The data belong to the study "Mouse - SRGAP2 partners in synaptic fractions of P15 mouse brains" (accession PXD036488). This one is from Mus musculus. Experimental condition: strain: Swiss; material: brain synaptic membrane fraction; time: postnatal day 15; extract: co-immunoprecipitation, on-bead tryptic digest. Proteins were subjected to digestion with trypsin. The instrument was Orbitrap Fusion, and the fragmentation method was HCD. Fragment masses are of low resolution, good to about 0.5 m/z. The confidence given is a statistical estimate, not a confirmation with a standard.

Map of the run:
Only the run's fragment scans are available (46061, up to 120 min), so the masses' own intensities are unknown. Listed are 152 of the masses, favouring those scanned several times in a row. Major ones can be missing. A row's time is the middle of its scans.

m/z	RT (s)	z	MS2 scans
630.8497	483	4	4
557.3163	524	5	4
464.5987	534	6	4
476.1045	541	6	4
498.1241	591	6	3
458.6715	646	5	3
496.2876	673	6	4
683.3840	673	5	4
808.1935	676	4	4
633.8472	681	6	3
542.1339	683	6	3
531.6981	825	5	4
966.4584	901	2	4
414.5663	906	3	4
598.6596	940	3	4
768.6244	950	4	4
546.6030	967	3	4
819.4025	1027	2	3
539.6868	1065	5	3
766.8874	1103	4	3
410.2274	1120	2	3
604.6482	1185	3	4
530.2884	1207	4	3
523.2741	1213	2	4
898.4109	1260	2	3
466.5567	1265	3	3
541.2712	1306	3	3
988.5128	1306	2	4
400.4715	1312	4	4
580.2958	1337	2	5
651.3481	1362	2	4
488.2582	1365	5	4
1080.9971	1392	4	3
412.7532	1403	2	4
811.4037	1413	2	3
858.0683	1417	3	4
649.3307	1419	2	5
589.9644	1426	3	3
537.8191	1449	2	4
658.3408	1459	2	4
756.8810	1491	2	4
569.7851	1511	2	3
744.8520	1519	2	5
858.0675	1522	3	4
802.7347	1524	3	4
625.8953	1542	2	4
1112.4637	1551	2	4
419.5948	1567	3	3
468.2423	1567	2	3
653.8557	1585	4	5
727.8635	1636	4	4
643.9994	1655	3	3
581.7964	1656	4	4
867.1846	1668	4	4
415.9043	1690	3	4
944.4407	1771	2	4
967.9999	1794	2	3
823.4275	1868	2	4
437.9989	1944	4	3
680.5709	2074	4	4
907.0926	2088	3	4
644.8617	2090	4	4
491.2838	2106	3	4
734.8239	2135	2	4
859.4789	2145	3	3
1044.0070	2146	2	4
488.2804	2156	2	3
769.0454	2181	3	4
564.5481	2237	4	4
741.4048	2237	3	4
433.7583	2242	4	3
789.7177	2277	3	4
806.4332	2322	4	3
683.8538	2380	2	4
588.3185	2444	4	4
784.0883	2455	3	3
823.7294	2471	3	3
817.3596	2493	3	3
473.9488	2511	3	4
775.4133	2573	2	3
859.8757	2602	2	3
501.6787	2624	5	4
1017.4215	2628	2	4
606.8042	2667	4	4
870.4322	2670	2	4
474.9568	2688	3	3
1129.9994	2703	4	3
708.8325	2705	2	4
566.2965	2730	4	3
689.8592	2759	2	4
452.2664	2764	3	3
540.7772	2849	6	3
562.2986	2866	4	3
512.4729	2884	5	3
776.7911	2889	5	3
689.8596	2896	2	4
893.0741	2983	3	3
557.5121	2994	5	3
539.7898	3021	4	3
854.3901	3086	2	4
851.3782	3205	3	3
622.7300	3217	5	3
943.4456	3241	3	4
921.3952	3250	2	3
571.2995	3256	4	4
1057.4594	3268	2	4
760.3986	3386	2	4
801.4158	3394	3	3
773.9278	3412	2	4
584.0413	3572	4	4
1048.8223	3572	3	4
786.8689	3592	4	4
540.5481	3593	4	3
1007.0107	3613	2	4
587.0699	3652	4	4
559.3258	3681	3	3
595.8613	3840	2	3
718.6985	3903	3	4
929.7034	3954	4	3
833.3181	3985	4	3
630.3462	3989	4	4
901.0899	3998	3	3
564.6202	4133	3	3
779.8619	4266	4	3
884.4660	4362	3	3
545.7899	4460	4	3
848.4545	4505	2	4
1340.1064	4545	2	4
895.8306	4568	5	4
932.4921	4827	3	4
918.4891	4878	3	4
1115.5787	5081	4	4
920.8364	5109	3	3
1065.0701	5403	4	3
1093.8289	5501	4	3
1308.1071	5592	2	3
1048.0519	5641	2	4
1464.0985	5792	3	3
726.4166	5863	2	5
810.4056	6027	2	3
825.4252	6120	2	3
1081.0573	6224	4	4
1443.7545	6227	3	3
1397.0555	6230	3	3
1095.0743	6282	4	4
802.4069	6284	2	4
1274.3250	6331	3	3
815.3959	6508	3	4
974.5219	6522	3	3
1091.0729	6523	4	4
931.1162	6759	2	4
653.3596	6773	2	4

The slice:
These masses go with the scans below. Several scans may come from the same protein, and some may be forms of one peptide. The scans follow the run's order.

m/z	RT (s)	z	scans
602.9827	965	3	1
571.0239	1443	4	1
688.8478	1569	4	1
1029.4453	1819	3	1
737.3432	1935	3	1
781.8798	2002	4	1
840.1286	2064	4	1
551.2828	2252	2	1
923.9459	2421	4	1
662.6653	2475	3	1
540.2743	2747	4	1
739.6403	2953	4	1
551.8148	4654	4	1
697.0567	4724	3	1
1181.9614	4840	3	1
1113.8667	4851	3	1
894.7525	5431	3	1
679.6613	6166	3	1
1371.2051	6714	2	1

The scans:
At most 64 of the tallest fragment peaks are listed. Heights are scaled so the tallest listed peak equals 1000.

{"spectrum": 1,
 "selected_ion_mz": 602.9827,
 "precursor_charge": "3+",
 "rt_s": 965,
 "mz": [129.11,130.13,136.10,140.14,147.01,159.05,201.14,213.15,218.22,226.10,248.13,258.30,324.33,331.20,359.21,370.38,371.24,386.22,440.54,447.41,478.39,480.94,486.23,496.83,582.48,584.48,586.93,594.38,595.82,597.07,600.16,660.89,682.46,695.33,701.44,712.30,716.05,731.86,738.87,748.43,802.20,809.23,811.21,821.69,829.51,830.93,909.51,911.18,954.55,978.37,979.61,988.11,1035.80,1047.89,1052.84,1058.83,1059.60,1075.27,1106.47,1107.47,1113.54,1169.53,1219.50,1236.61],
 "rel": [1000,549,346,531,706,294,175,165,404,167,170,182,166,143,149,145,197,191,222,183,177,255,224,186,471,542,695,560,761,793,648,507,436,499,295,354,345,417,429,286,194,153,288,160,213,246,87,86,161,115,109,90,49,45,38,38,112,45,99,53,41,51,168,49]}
Call: RSSSWGSTEQLKEIAK
Match confidence: very strong, 99%
Annotated peaks: 129.11 [a1 or y1-H2O], 147.01 [y1], 159.05 [Imm-W], 201.14 [y2-NH3], 218.22 [y2], 226.10 [b2-H2O], 331.20 [y3 or b3], 480.94 [b9-H2O++], 597.07 [precursor-H2O+++], 695.33 [y12++], 701.44 [y6], 738.87 [y13++ or b13++], 748.43 [b7], 829.51 [y7], 830.93 [b15++], 978.37 [b9], 1059.60 [y9], 1106.47 [b10], 1107.47 [b10 isotope], 1219.50 [b11]

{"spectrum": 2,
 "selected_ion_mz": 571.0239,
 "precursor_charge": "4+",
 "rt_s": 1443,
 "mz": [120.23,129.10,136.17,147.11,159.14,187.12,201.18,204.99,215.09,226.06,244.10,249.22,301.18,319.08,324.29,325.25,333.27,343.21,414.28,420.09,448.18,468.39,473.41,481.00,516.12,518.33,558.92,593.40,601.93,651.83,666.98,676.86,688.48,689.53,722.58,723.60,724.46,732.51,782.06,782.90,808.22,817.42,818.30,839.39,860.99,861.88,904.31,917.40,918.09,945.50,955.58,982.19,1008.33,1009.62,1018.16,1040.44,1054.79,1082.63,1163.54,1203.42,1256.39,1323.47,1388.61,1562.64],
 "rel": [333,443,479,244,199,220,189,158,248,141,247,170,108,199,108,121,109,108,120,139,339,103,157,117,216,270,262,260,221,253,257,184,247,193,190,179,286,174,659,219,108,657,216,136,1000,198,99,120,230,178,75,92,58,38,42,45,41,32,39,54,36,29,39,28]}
Call: FGNELSADDYSHKEAVANSVK
Match confidence: very strong, 99%
Annotated peaks: 120.23 [Imm-F], 129.10 [y1-H2O], 136.17 [Imm-Y], 147.11 [y1], 187.12 [b2-H2O], 204.99 [b2], 301.18 [b3-H2O], 319.08 [b3], 333.27 [y3], 448.18 [b4], 473.41 [y9++], 518.33 [y5], 666.98 [y12++], 688.48 [y7], 782.06 [y14++], 817.42 [y8], 818.30 [y8 isotope], 860.99 [y16++], 917.40 [y17++], 918.09 [b17++], 945.50 [y9], 982.19 [y18++], 1009.62 [b19-H2O++], 1082.63 [y10], 1562.64 [y14]

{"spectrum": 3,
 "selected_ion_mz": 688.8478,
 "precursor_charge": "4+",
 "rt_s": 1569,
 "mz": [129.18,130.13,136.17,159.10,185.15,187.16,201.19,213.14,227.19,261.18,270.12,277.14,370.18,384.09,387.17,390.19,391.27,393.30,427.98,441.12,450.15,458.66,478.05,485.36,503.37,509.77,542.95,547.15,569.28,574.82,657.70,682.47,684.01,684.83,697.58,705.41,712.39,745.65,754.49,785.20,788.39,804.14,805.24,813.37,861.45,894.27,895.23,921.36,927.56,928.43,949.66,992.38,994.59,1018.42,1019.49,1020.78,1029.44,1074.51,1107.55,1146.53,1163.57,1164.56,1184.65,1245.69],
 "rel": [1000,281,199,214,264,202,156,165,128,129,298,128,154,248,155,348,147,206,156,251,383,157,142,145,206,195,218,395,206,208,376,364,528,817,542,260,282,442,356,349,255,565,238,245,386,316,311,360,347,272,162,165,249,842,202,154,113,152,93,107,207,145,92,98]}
Call: RTSSDHTNPTSPLLVKPSDLSEENK
Match confidence: very strong, 99%
Annotated peaks: 261.18 [y2], 390.19 [y3], 393.30 [b7++], 427.98 [b12+++], 450.15 [b8++], 503.37 [b14+++], 509.77 [y9++], 547.15 [b5], 697.58 [b13++], 745.65 [b21+++ or b14-H2O++], 754.49 [b14++], 785.20 [b7 or y14++], 804.14 [b15++], 921.36 [y8], 927.56 [y17++], 1018.42 [y9], 1019.49 [y9 isotope], 1074.51 [b20++], 1146.53 [y10], 1245.69 [y11]

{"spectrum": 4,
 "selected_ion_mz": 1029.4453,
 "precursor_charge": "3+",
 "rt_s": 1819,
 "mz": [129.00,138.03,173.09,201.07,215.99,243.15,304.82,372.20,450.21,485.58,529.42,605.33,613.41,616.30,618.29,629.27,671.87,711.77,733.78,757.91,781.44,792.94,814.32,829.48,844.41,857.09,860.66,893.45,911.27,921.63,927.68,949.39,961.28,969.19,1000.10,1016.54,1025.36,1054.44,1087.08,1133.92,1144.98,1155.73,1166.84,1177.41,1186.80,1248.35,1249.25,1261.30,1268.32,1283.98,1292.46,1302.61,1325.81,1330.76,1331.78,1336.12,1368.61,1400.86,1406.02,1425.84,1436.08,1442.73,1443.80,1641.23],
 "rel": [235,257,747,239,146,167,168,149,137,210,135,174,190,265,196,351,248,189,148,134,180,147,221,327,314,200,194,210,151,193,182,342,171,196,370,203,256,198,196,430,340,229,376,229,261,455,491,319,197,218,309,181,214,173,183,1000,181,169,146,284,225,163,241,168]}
Call: SISQSSTDSYSSAASYTDSSDDEVSPREK
Match confidence: strong, 90%
Annotated peaks: 129.00 [y1-H2O], 173.09 [a2], 201.07 [b2], 529.42 [y4], 616.30 [y5], 814.32 [y14++], 844.41 [y7], 893.45 [y16++ or b9], 1177.41 [b23-H2O++], 1186.80 [b23++], 1248.35 [y11], 1249.25 [y23++], 1292.46 [y24++], 1336.12 [y25++], 1406.02 [b27++], 1443.80 [y27++]

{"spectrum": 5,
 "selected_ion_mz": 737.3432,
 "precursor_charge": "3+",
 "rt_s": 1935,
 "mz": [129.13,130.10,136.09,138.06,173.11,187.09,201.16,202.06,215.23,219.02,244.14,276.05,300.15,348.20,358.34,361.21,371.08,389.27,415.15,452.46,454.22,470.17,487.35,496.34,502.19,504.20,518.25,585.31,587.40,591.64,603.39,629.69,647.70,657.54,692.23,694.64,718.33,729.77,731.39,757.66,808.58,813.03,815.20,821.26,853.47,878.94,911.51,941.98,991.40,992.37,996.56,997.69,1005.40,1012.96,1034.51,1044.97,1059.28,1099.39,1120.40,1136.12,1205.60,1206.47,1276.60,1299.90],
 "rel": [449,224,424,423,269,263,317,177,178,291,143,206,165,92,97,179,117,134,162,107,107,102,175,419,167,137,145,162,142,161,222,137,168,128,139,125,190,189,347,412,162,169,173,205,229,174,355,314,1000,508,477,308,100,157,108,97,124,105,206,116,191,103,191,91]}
Call: AM(+15.99)GIETSDIADVPSDTSKNDK
Match confidence: very strong, 99%
Annotated peaks: 129.13 [y1-H2O], 219.02 [b2], 276.05 [b3], 371.08 [b4-H2O], 389.27 [b4], 496.34 [y9++], 504.20 [y4], 518.25 [b5], 603.39 [y11++], 692.23 [y6], 731.39 [precursor-H2O+++], 821.26 [b8], 911.51 [y17++], 991.40 [y9], 992.37 [y9 isotope], 996.56 [y19++], 1005.40 [b10], 1120.40 [b11], 1205.60 [y11], 1206.47 [y11 isotope], 1276.60 [y12]

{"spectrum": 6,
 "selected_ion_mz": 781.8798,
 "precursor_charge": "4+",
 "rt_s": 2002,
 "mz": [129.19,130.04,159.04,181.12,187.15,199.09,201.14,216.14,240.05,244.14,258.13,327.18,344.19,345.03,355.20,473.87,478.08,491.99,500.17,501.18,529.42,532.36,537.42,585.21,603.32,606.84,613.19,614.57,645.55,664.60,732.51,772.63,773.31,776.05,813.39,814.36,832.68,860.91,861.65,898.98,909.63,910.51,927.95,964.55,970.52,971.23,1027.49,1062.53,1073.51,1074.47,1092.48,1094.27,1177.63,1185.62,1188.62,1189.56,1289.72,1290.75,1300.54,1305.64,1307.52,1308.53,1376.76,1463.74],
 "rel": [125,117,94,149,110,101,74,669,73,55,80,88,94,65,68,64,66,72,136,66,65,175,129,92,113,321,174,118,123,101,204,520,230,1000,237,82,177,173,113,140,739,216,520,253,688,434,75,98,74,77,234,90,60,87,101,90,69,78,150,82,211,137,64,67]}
Call: SQQSSARTSGSDDPGLSSSTDSAQALASLGKK
Match confidence: strong, 90%
Annotated peaks: 129.19 [y1-H2O], 199.09 [b2-NH3], 216.14 [b2], 258.13 [y2-NH3], 327.18 [b3-NH3], 344.19 [b3], 500.17 [b5-H2O], 532.36 [y5], 537.42 [y11++], 603.32 [y6], 606.84 [y19+++], 732.51 [y15++], 776.05 [y16++], 832.68 [y17++], 860.91 [y18++], 898.98 [y28+++], 909.63 [y19++], 927.95 [y29+++], 970.52 [y30+++], 1073.51 [y11], 1188.62 [y12], 1189.56 [y12 isotope], 1289.72 [y13], 1307.52 [b13], 1308.53 [b13 isotope], 1376.76 [y14], 1463.74 [y15]

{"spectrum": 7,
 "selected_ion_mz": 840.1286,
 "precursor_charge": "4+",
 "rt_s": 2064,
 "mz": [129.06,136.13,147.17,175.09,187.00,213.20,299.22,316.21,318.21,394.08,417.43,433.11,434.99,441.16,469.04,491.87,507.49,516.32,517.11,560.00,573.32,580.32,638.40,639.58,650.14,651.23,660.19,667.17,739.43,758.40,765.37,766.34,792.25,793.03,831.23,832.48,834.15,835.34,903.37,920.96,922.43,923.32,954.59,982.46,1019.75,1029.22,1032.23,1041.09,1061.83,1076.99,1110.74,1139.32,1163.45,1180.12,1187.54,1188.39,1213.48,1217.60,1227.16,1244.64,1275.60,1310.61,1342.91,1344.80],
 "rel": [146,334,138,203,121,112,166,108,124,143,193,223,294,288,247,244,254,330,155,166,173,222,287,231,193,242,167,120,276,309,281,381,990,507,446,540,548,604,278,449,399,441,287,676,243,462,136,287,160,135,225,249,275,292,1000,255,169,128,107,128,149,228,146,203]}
Call: NRGLKEGINPGYDDYADSDEDQHDAYLER isolated at M+2
Match confidence: very strong, 99%
Annotated peaks: 136.13 [Imm-Y], 175.09 [y1], 417.43 [y3], 434.99 [b8++], 441.16 [b4], 491.87 [b9++], 516.32 [y8++], 580.32 [y4], 638.40 [y10++], 651.23 [y5], 739.43 [y12++], 765.37 [b14++], 766.34 [y6], 792.25 [y20+++], 832.48 [y14++], 835.34 [precursor-H2O++++], 903.37 [y7], 982.46 [b9], 1029.22 [y17++ or y27+++], 1041.09 [b19++], 1110.74 [y18++], 1139.32 [y19++], 1163.45 [b21++], 1187.54 [y20++], 1227.16 [b22++], 1244.64 [y21++], 1275.60 [y10]

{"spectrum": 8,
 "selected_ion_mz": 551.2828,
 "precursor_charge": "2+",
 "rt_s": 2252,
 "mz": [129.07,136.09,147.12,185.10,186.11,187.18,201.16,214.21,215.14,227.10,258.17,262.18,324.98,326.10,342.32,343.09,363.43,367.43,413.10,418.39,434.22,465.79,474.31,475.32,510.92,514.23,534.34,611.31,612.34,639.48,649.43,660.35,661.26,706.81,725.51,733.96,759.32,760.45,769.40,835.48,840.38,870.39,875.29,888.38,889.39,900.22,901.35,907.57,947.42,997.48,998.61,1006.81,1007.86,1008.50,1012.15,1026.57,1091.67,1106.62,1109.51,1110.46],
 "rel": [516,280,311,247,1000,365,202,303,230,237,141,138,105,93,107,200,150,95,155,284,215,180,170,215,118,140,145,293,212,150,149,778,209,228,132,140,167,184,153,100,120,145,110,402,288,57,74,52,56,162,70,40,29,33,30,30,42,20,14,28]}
Call: NVEVPEWTK
Match confidence: strong, 85%
Could also be: another sequence or form, very weak, 15%
Annotated peaks: 129.07 [y1-H2O], 147.12 [y1], 186.11 [a2], 214.21 [b2], 343.09 [b3], 434.22 [y3], 660.35 [y5], 661.26 [y5 isotope], 759.32 [y6], 870.39 [y7-H2O], 888.38 [y7], 889.39 [y7 isotope]

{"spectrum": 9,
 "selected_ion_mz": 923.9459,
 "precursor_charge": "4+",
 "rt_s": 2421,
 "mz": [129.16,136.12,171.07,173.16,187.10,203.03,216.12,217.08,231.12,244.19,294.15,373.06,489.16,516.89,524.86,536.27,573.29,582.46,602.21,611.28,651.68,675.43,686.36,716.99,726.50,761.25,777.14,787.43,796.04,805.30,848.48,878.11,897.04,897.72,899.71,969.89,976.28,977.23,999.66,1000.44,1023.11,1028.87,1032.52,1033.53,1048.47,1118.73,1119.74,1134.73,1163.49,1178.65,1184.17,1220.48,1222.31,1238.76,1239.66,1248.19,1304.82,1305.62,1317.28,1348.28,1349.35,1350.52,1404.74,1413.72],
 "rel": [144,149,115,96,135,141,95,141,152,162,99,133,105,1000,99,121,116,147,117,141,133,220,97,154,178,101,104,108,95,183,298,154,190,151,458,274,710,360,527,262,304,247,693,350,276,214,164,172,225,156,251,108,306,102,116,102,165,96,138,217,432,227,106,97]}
Call: NEQESRLAASYSSDSENQGSYSGVIPPPPGRGQVK isolated at M+1
Match confidence: strong, 85%
Could also be: another sequence or form, very weak, 15%
Annotated peaks: 129.16 [y1-H2O], 136.12 [Imm-Y], 216.12 [a2 or y4++], 244.19 [b2], 294.15 [y5++], 516.89 [y10++], 651.68 [y13++], 848.48 [y17++], 878.11 [b16++], 969.89 [y19++], 1032.52 [y10], 1033.53 [y10 isotope], 1178.65 [y23++], 1222.31 [y24++]

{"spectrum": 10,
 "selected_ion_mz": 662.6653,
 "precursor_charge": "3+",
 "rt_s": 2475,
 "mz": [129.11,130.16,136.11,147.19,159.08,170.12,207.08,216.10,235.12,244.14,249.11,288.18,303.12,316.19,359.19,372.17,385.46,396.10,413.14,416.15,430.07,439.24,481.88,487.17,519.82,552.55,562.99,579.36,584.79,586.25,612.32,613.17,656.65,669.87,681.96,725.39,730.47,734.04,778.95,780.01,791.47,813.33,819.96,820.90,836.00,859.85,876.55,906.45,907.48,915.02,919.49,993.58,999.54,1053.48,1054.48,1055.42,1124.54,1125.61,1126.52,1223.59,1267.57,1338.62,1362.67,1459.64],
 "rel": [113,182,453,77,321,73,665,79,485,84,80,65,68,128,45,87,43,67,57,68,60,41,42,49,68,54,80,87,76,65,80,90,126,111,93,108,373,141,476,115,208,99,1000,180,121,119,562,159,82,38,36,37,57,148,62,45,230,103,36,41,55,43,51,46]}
Call: AYLGDQDVAFSYRQPAGK
Match confidence: very strong, 99%
Annotated peaks: 129.11 [y1-H2O], 130.16 [y1-NH3], 136.11 [Imm-Y], 147.19 [y1], 207.08 [a2], 235.12 [b2], 372.17 [y4], 562.99 [y10++], 612.32 [y11++], 669.87 [y12++], 734.04 [y13++], 791.47 [y14++], 819.96 [y15++], 876.55 [y16++], 906.45 [y8], 907.48 [y8 isotope], 1053.48 [y9], 1054.48 [y9 isotope], 1124.54 [y10], 1125.61 [y10 isotope], 1223.59 [y11], 1338.62 [y12]

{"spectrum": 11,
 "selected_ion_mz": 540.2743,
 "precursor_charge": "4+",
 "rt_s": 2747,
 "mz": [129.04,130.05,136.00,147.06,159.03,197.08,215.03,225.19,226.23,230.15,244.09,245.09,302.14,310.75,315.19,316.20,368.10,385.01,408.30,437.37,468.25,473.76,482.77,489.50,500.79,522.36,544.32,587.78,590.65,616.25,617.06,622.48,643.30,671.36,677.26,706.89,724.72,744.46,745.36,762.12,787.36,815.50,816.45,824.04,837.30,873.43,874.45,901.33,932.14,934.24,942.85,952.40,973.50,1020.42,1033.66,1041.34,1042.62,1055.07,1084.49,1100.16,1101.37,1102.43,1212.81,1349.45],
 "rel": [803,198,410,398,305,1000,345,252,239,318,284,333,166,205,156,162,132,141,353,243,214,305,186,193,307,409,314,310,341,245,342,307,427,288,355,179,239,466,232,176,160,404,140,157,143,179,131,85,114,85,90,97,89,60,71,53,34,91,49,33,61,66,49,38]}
Call: EIEDAEKYSFMATVTKAPK
Match confidence: very strong, 99%
Annotated peaks: 129.04 [y1-H2O], 136.00 [Imm-Y], 147.06 [y1], 215.03 [a2], 225.19 [b2-H2O], 244.09 [y2], 315.19 [y3], 316.20 [y9+++], 408.30 [b7++ or y8++], 473.76 [y9++], 544.32 [y5], 590.65 [y11++], 643.30 [y6], 677.26 [y18+++], 744.46 [y7], 745.36 [y7 isotope], 787.36 [a7], 815.50 [y8], 816.45 [y8 isotope]

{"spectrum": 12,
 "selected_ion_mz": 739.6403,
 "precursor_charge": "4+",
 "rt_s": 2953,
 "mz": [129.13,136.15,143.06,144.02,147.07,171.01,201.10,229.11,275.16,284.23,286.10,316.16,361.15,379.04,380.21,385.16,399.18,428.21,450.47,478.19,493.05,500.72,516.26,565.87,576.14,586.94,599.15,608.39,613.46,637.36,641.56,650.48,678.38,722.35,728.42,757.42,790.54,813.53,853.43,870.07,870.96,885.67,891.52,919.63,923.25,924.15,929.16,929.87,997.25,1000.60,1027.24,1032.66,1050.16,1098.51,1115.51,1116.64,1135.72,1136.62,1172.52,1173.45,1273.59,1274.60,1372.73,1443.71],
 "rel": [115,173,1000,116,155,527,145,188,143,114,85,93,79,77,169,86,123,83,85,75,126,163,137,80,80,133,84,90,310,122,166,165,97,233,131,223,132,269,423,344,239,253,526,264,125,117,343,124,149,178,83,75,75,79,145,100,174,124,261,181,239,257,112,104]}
Call: GIIDSTVSEQRQVVAVTGDGTNDGPALKK
Match confidence: very strong, 99%
Annotated peaks: 143.06 [a2], 147.07 [y1], 171.01 [b2], 275.16 [y2], 284.23 [b3], 399.18 [b4], 500.72 [y10++], 586.94 [y12++], 613.46 [y6], 722.35 [y15++], 728.42 [y7], 790.54 [y23+++], 853.43 [y25+++], 885.67 [y18++], 891.52 [y26+++], 929.16 [y27+++], 1000.60 [y10], 1098.51 [y11-NH3], 1115.51 [y11], 1116.64 [y11 isotope], 1135.72 [y22++], 1172.52 [y12], 1173.45 [y12 isotope], 1273.59 [y13], 1372.73 [y14], 1443.71 [y15]

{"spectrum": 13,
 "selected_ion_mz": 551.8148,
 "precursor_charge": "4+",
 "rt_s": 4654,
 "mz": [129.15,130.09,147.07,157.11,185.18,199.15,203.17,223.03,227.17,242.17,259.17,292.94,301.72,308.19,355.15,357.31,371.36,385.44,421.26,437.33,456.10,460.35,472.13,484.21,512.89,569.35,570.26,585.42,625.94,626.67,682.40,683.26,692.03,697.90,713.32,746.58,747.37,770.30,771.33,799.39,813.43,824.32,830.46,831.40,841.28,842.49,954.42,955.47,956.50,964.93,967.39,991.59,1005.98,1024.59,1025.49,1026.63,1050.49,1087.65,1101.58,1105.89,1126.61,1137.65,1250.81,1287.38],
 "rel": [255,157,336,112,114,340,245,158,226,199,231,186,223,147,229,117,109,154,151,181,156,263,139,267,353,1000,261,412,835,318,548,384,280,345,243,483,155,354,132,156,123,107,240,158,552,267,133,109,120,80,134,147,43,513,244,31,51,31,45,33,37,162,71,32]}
Call: LARDEQGALLLGHELQSLLK
Match confidence: very strong, 99%
Annotated peaks: 129.15 [y1-H2O], 147.07 [y1], 157.11 [a2], 185.18 [b2], 242.17 [y2-H2O], 355.15 [y3-H2O], 357.31 [b6++], 421.26 [b8++], 456.10 [b4], 460.35 [y4], 484.21 [y8++], 512.89 [y9++], 569.35 [y10++], 585.42 [b5], 625.94 [y11++], 682.40 [y12++], 697.90 [y19+++], 713.32 [b6], 746.58 [y14++], 770.30 [b7], 771.33 [b7 isotope], 813.43 [y7-NH3 or a8], 824.32 [b8-NH3], 830.46 [y7], 831.40 [y7 isotope], 841.28 [b8], 954.42 [b9], 967.39 [y8], 1024.59 [y9], 1025.49 [y9 isotope], 1050.49 [b10-NH3], 1137.65 [y10], 1250.81 [y11]

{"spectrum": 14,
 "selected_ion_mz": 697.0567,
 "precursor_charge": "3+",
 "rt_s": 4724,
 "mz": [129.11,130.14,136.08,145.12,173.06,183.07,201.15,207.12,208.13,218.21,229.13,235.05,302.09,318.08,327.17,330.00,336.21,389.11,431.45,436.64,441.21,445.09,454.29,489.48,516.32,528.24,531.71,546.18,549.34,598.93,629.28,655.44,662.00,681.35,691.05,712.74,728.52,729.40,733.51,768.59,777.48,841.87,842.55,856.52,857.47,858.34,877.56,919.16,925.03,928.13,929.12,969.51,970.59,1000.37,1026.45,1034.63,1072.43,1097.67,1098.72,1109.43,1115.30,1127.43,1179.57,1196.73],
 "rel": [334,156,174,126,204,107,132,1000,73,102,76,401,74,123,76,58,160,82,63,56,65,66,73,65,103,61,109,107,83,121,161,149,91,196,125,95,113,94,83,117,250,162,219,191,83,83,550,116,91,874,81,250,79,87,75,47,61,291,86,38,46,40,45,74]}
Call: SFTAEEDIVKLQVINLAAK
Match confidence: very strong, 99%
Annotated peaks: 129.11 [y1-H2O], 145.12 [y3++], 207.12 [a2], 218.21 [y2], 235.05 [b2], 318.08 [b3-H2O], 336.21 [b3], 389.11 [b4-H2O], 516.32 [y5], 549.34 [y10++], 598.93 [y11++], 629.28 [y6], 655.44 [y12++], 681.35 [b12++], 691.05 [precursor-H2O+++], 712.74 [y13++], 728.52 [y7], 768.59 [y14-H2O++], 777.48 [y14++], 841.87 [y15++], 856.52 [y8], 857.47 [y8 isotope], 877.56 [y16++], 919.16 [y17-H2O++], 928.13 [y17++], 969.51 [y9], 970.59 [y9 isotope], 1097.67 [y10], 1098.72 [y10 isotope], 1196.73 [y11]

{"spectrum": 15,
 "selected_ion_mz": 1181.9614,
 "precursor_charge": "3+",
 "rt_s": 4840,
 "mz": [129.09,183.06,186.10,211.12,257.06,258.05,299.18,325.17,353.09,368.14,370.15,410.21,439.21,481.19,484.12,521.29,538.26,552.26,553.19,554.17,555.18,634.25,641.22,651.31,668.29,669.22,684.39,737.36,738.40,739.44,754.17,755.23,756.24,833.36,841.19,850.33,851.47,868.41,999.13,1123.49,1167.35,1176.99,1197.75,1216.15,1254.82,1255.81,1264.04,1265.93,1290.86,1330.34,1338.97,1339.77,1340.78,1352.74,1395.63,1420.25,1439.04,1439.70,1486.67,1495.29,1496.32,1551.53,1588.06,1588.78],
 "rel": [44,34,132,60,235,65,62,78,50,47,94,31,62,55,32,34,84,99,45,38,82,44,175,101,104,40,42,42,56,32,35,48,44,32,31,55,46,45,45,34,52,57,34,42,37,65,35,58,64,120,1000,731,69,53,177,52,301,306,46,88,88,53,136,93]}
Call: ANAIGQISLPAGSQAEINQGLWNSGPREPEIVVK
Match confidence: strong, 90%
Annotated peaks: 186.10 [b2], 257.06 [b3], 353.09 [b4-NH3], 370.15 [b4], 410.21 [b5-NH3], 538.26 [b6-NH3 or b12-H2O++], 555.18 [b6], 651.31 [b7-NH3], 668.29 [b7], 669.22 [b7 isotope], 684.39 [y6], 737.36 [b8-H2O], 738.40 [b8-NH3], 739.44 [b8-NH3 isotope], 850.33 [b9-H2O], 1123.49 [y10], 1254.82 [y23++], 1330.34 [y25-NH3++], 1338.97 [y25++], 1395.63 [y26++], 1439.04 [y27++], 1495.29 [y28++], 1588.06 [y30++]

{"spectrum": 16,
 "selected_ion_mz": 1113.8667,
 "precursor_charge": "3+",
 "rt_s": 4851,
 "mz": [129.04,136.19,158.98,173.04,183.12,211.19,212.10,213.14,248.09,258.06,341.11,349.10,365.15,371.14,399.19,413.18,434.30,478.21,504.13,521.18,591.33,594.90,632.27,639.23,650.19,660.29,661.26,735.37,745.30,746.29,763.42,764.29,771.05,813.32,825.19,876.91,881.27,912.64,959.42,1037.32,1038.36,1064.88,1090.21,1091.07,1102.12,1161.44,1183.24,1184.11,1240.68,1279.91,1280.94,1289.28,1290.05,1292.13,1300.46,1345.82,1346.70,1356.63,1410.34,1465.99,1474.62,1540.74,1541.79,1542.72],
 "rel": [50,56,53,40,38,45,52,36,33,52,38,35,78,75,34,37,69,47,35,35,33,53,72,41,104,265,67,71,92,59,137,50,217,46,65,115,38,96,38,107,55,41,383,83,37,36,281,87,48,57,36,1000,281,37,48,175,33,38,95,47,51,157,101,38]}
Call: ATGYQELPDWPEEAPDPSVRNVEVPEWTK
Match confidence: very strong, 99%
Annotated peaks: 129.04 [y1-H2O], 136.19 [Imm-Y], 158.98 [Imm-W], 173.04 [b2], 212.10 [b3-H2O], 248.09 [y2], 365.15 [a4], 434.30 [y3], 504.13 [b5-NH3], 521.18 [b5], 632.27 [b6-H2O], 650.19 [b6], 660.29 [y5], 661.26 [y5 isotope], 735.37 [a7], 745.30 [b7-H2O], 763.42 [b7], 764.29 [b7 isotope], 771.05 [y13++], 876.91 [y15++], 912.64 [y16++], 1090.21 [y19++], 1161.44 [b10], 1183.24 [y20++], 1289.28 [y22++], 1345.82 [y23++], 1356.63 [y11], 1410.34 [y24++], 1540.74 [y13], 1541.79 [y13 isotope]

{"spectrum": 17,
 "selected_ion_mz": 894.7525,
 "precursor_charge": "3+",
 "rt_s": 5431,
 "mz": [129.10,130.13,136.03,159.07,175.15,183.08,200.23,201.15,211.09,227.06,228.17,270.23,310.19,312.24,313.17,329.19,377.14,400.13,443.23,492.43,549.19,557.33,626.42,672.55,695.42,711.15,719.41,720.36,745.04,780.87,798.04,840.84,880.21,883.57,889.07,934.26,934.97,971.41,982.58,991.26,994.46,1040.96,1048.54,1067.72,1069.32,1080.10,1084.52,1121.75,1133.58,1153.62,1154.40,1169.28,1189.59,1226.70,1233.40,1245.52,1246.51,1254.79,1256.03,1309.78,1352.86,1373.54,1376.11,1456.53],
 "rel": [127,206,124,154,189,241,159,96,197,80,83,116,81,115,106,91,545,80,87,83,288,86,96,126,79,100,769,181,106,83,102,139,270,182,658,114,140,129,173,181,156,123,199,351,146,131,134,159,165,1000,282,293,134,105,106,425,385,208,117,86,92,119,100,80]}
Call: (+42.01)-SAQAQMRAMLDQLMGTSRDGDTTR
Match confidence: very strong, 99%
Annotated peaks: 130.13 [b1], 175.15 [y1], 183.08 [b2-H2O], 329.19 [b3], 377.14 [y3], 400.13 [b4], 549.19 [y5], 719.41 [y13++], 934.26 [y17++], 1067.72 [b19++], 1153.62 [b21++], 1245.52 [b11], 1246.51 [b11 isotope], 1254.79 [b23++], 1373.54 [b12]

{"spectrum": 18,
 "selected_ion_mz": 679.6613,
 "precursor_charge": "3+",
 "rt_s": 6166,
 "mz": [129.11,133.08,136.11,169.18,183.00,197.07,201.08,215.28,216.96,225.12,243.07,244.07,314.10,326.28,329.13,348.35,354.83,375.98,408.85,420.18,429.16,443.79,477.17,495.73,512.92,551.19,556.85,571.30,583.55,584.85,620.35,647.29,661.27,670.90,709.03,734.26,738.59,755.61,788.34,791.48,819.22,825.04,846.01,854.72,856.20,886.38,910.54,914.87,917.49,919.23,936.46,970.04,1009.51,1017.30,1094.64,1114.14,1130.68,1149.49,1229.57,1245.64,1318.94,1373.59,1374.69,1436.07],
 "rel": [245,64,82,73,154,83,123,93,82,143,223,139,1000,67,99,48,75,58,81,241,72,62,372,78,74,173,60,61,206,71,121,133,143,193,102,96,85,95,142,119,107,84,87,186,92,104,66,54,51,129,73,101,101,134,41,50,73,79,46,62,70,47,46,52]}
Relative to scan 17, this peptide measures about 645.27 Da lighter. Shared peaks include that scan's b3, b11 and b12.
Call: (+42.01)-SAQAQMRAMLDQLMGTSR
Match confidence: very strong, 99%
Annotated peaks: 183.00 [b2-H2O], 201.08 [b2], 329.13 [b3], 420.18 [y4], 443.79 [b8++], 551.19 [y5], 556.85 [b10-H2O++], 647.29 [y6-NH3], 755.61 [y13++], 819.22 [y14++], 846.01 [y15-H2O++], 854.72 [y15++], 886.38 [b8], 919.23 [y16++], 1017.30 [b9], 1130.68 [b10], 1245.64 [b11], 1373.59 [b12], 1374.69 [b12 isotope]

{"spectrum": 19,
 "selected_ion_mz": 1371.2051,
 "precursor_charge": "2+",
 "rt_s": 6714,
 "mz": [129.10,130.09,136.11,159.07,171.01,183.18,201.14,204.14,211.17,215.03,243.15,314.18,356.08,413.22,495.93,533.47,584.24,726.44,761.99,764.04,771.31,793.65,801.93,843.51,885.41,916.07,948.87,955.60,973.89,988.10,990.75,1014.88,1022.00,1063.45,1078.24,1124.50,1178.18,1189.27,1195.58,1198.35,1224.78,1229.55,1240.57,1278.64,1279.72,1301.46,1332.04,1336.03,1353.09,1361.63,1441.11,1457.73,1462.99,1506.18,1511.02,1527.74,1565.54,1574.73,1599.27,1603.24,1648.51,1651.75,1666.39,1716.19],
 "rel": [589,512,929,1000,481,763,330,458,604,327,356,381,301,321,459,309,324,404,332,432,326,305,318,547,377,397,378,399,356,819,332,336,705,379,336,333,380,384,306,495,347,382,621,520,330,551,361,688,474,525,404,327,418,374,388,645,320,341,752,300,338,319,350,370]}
Call: none found

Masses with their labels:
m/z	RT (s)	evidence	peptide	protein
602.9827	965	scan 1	RSSSWGSTEQLKEIAK	Fam117b
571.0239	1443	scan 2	FGNELSADDYSHKEAVANSVK	Plcb4
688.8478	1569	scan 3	RTSSDHTNPTSPLLVKPSDLSEENK	Reps1
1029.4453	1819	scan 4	SISQSSTDSYSSAASYTDSSDDEVSPREK	Ahcyl1
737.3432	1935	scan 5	AM(+15.99)GIETSDIADVPSDTSKNDK	Plcb4
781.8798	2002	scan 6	SQQSSARTSGSDDPGLSSSTDSAQALASLGKK	Ehbp1
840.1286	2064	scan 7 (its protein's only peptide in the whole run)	NRGLKEGINPGYDDYADSDEDQHDAYLER isolated at M+2	Ssrp1 (rests on one peptide)
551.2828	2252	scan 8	NVEVPEWTK	Ap3b2
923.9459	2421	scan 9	NEQESRLAASYSSDSENQGSYSGVIPPPPGRGQVK isolated at M+1	Reps1
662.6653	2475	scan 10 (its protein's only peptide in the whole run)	AYLGDQDVAFSYRQPAGK	Epb41l3 (rests on one peptide)
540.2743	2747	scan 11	EIEDAEKYSFMATVTKAPK	Ahcyl1
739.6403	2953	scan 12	GIIDSTVSEQRQVVAVTGDGTNDGPALKK	Atp2b1
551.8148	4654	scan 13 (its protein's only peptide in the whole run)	LARDEQGALLLGHELQSLLK	Hmgxb4 (rests on one peptide)
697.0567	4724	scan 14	SFTAEEDIVKLQVINLAAK	Ap3b2
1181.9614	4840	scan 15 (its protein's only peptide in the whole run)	ANAIGQISLPAGSQAEINQGLWNSGPREPEIVVK	Gprin3 (rests on one peptide)
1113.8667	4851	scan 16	ATGYQELPDWPEEAPDPSVRNVEVPEWTK	Ap3b2
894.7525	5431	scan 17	(+42.01)-SAQAQMRAMLDQLMGTSRDGDTTR	Luc7l2
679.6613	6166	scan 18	(+42.01)-SAQAQMRAMLDQLMGTSR	Luc7l2
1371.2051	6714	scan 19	unknown	-

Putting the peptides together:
- Scans 2 and 5: 2 peptides of 1-phosphatidylinositol 4,5-bisphosphate phosphodiesterase (Plcb4, Q91UZ1). These scans cover residues 516-536 and 854-874 of its 1175 residues.
- Scans 3 and 9: 2 peptides of RalBP1-associated Eps domain-containing protein 1 (Reps1, O54916). These scans cover residues 106-140 and 472-496 of its 795 residues.
- Scans 4 and 11: 2 peptides of S-adenosylhomocysteine hydrolase-like protein 1 (Ahcyl1, Q80SW1). These scans cover residues 21-39 and 66-94 of its 530 residues.
- Scans 8, 14 and 16: 3 peptides of AP-3 complex subunit beta-2 (Ap3b2, Q9JME5). These scans cover residues 529-547 and 635-663 of its 1082 residues.
- Scans 17 and 18: 2 peptides of Putative RNA-binding protein Luc7-like 2 (Luc7l2, Q7TNC4). These scans cover residues 2-25 of its 392 residues.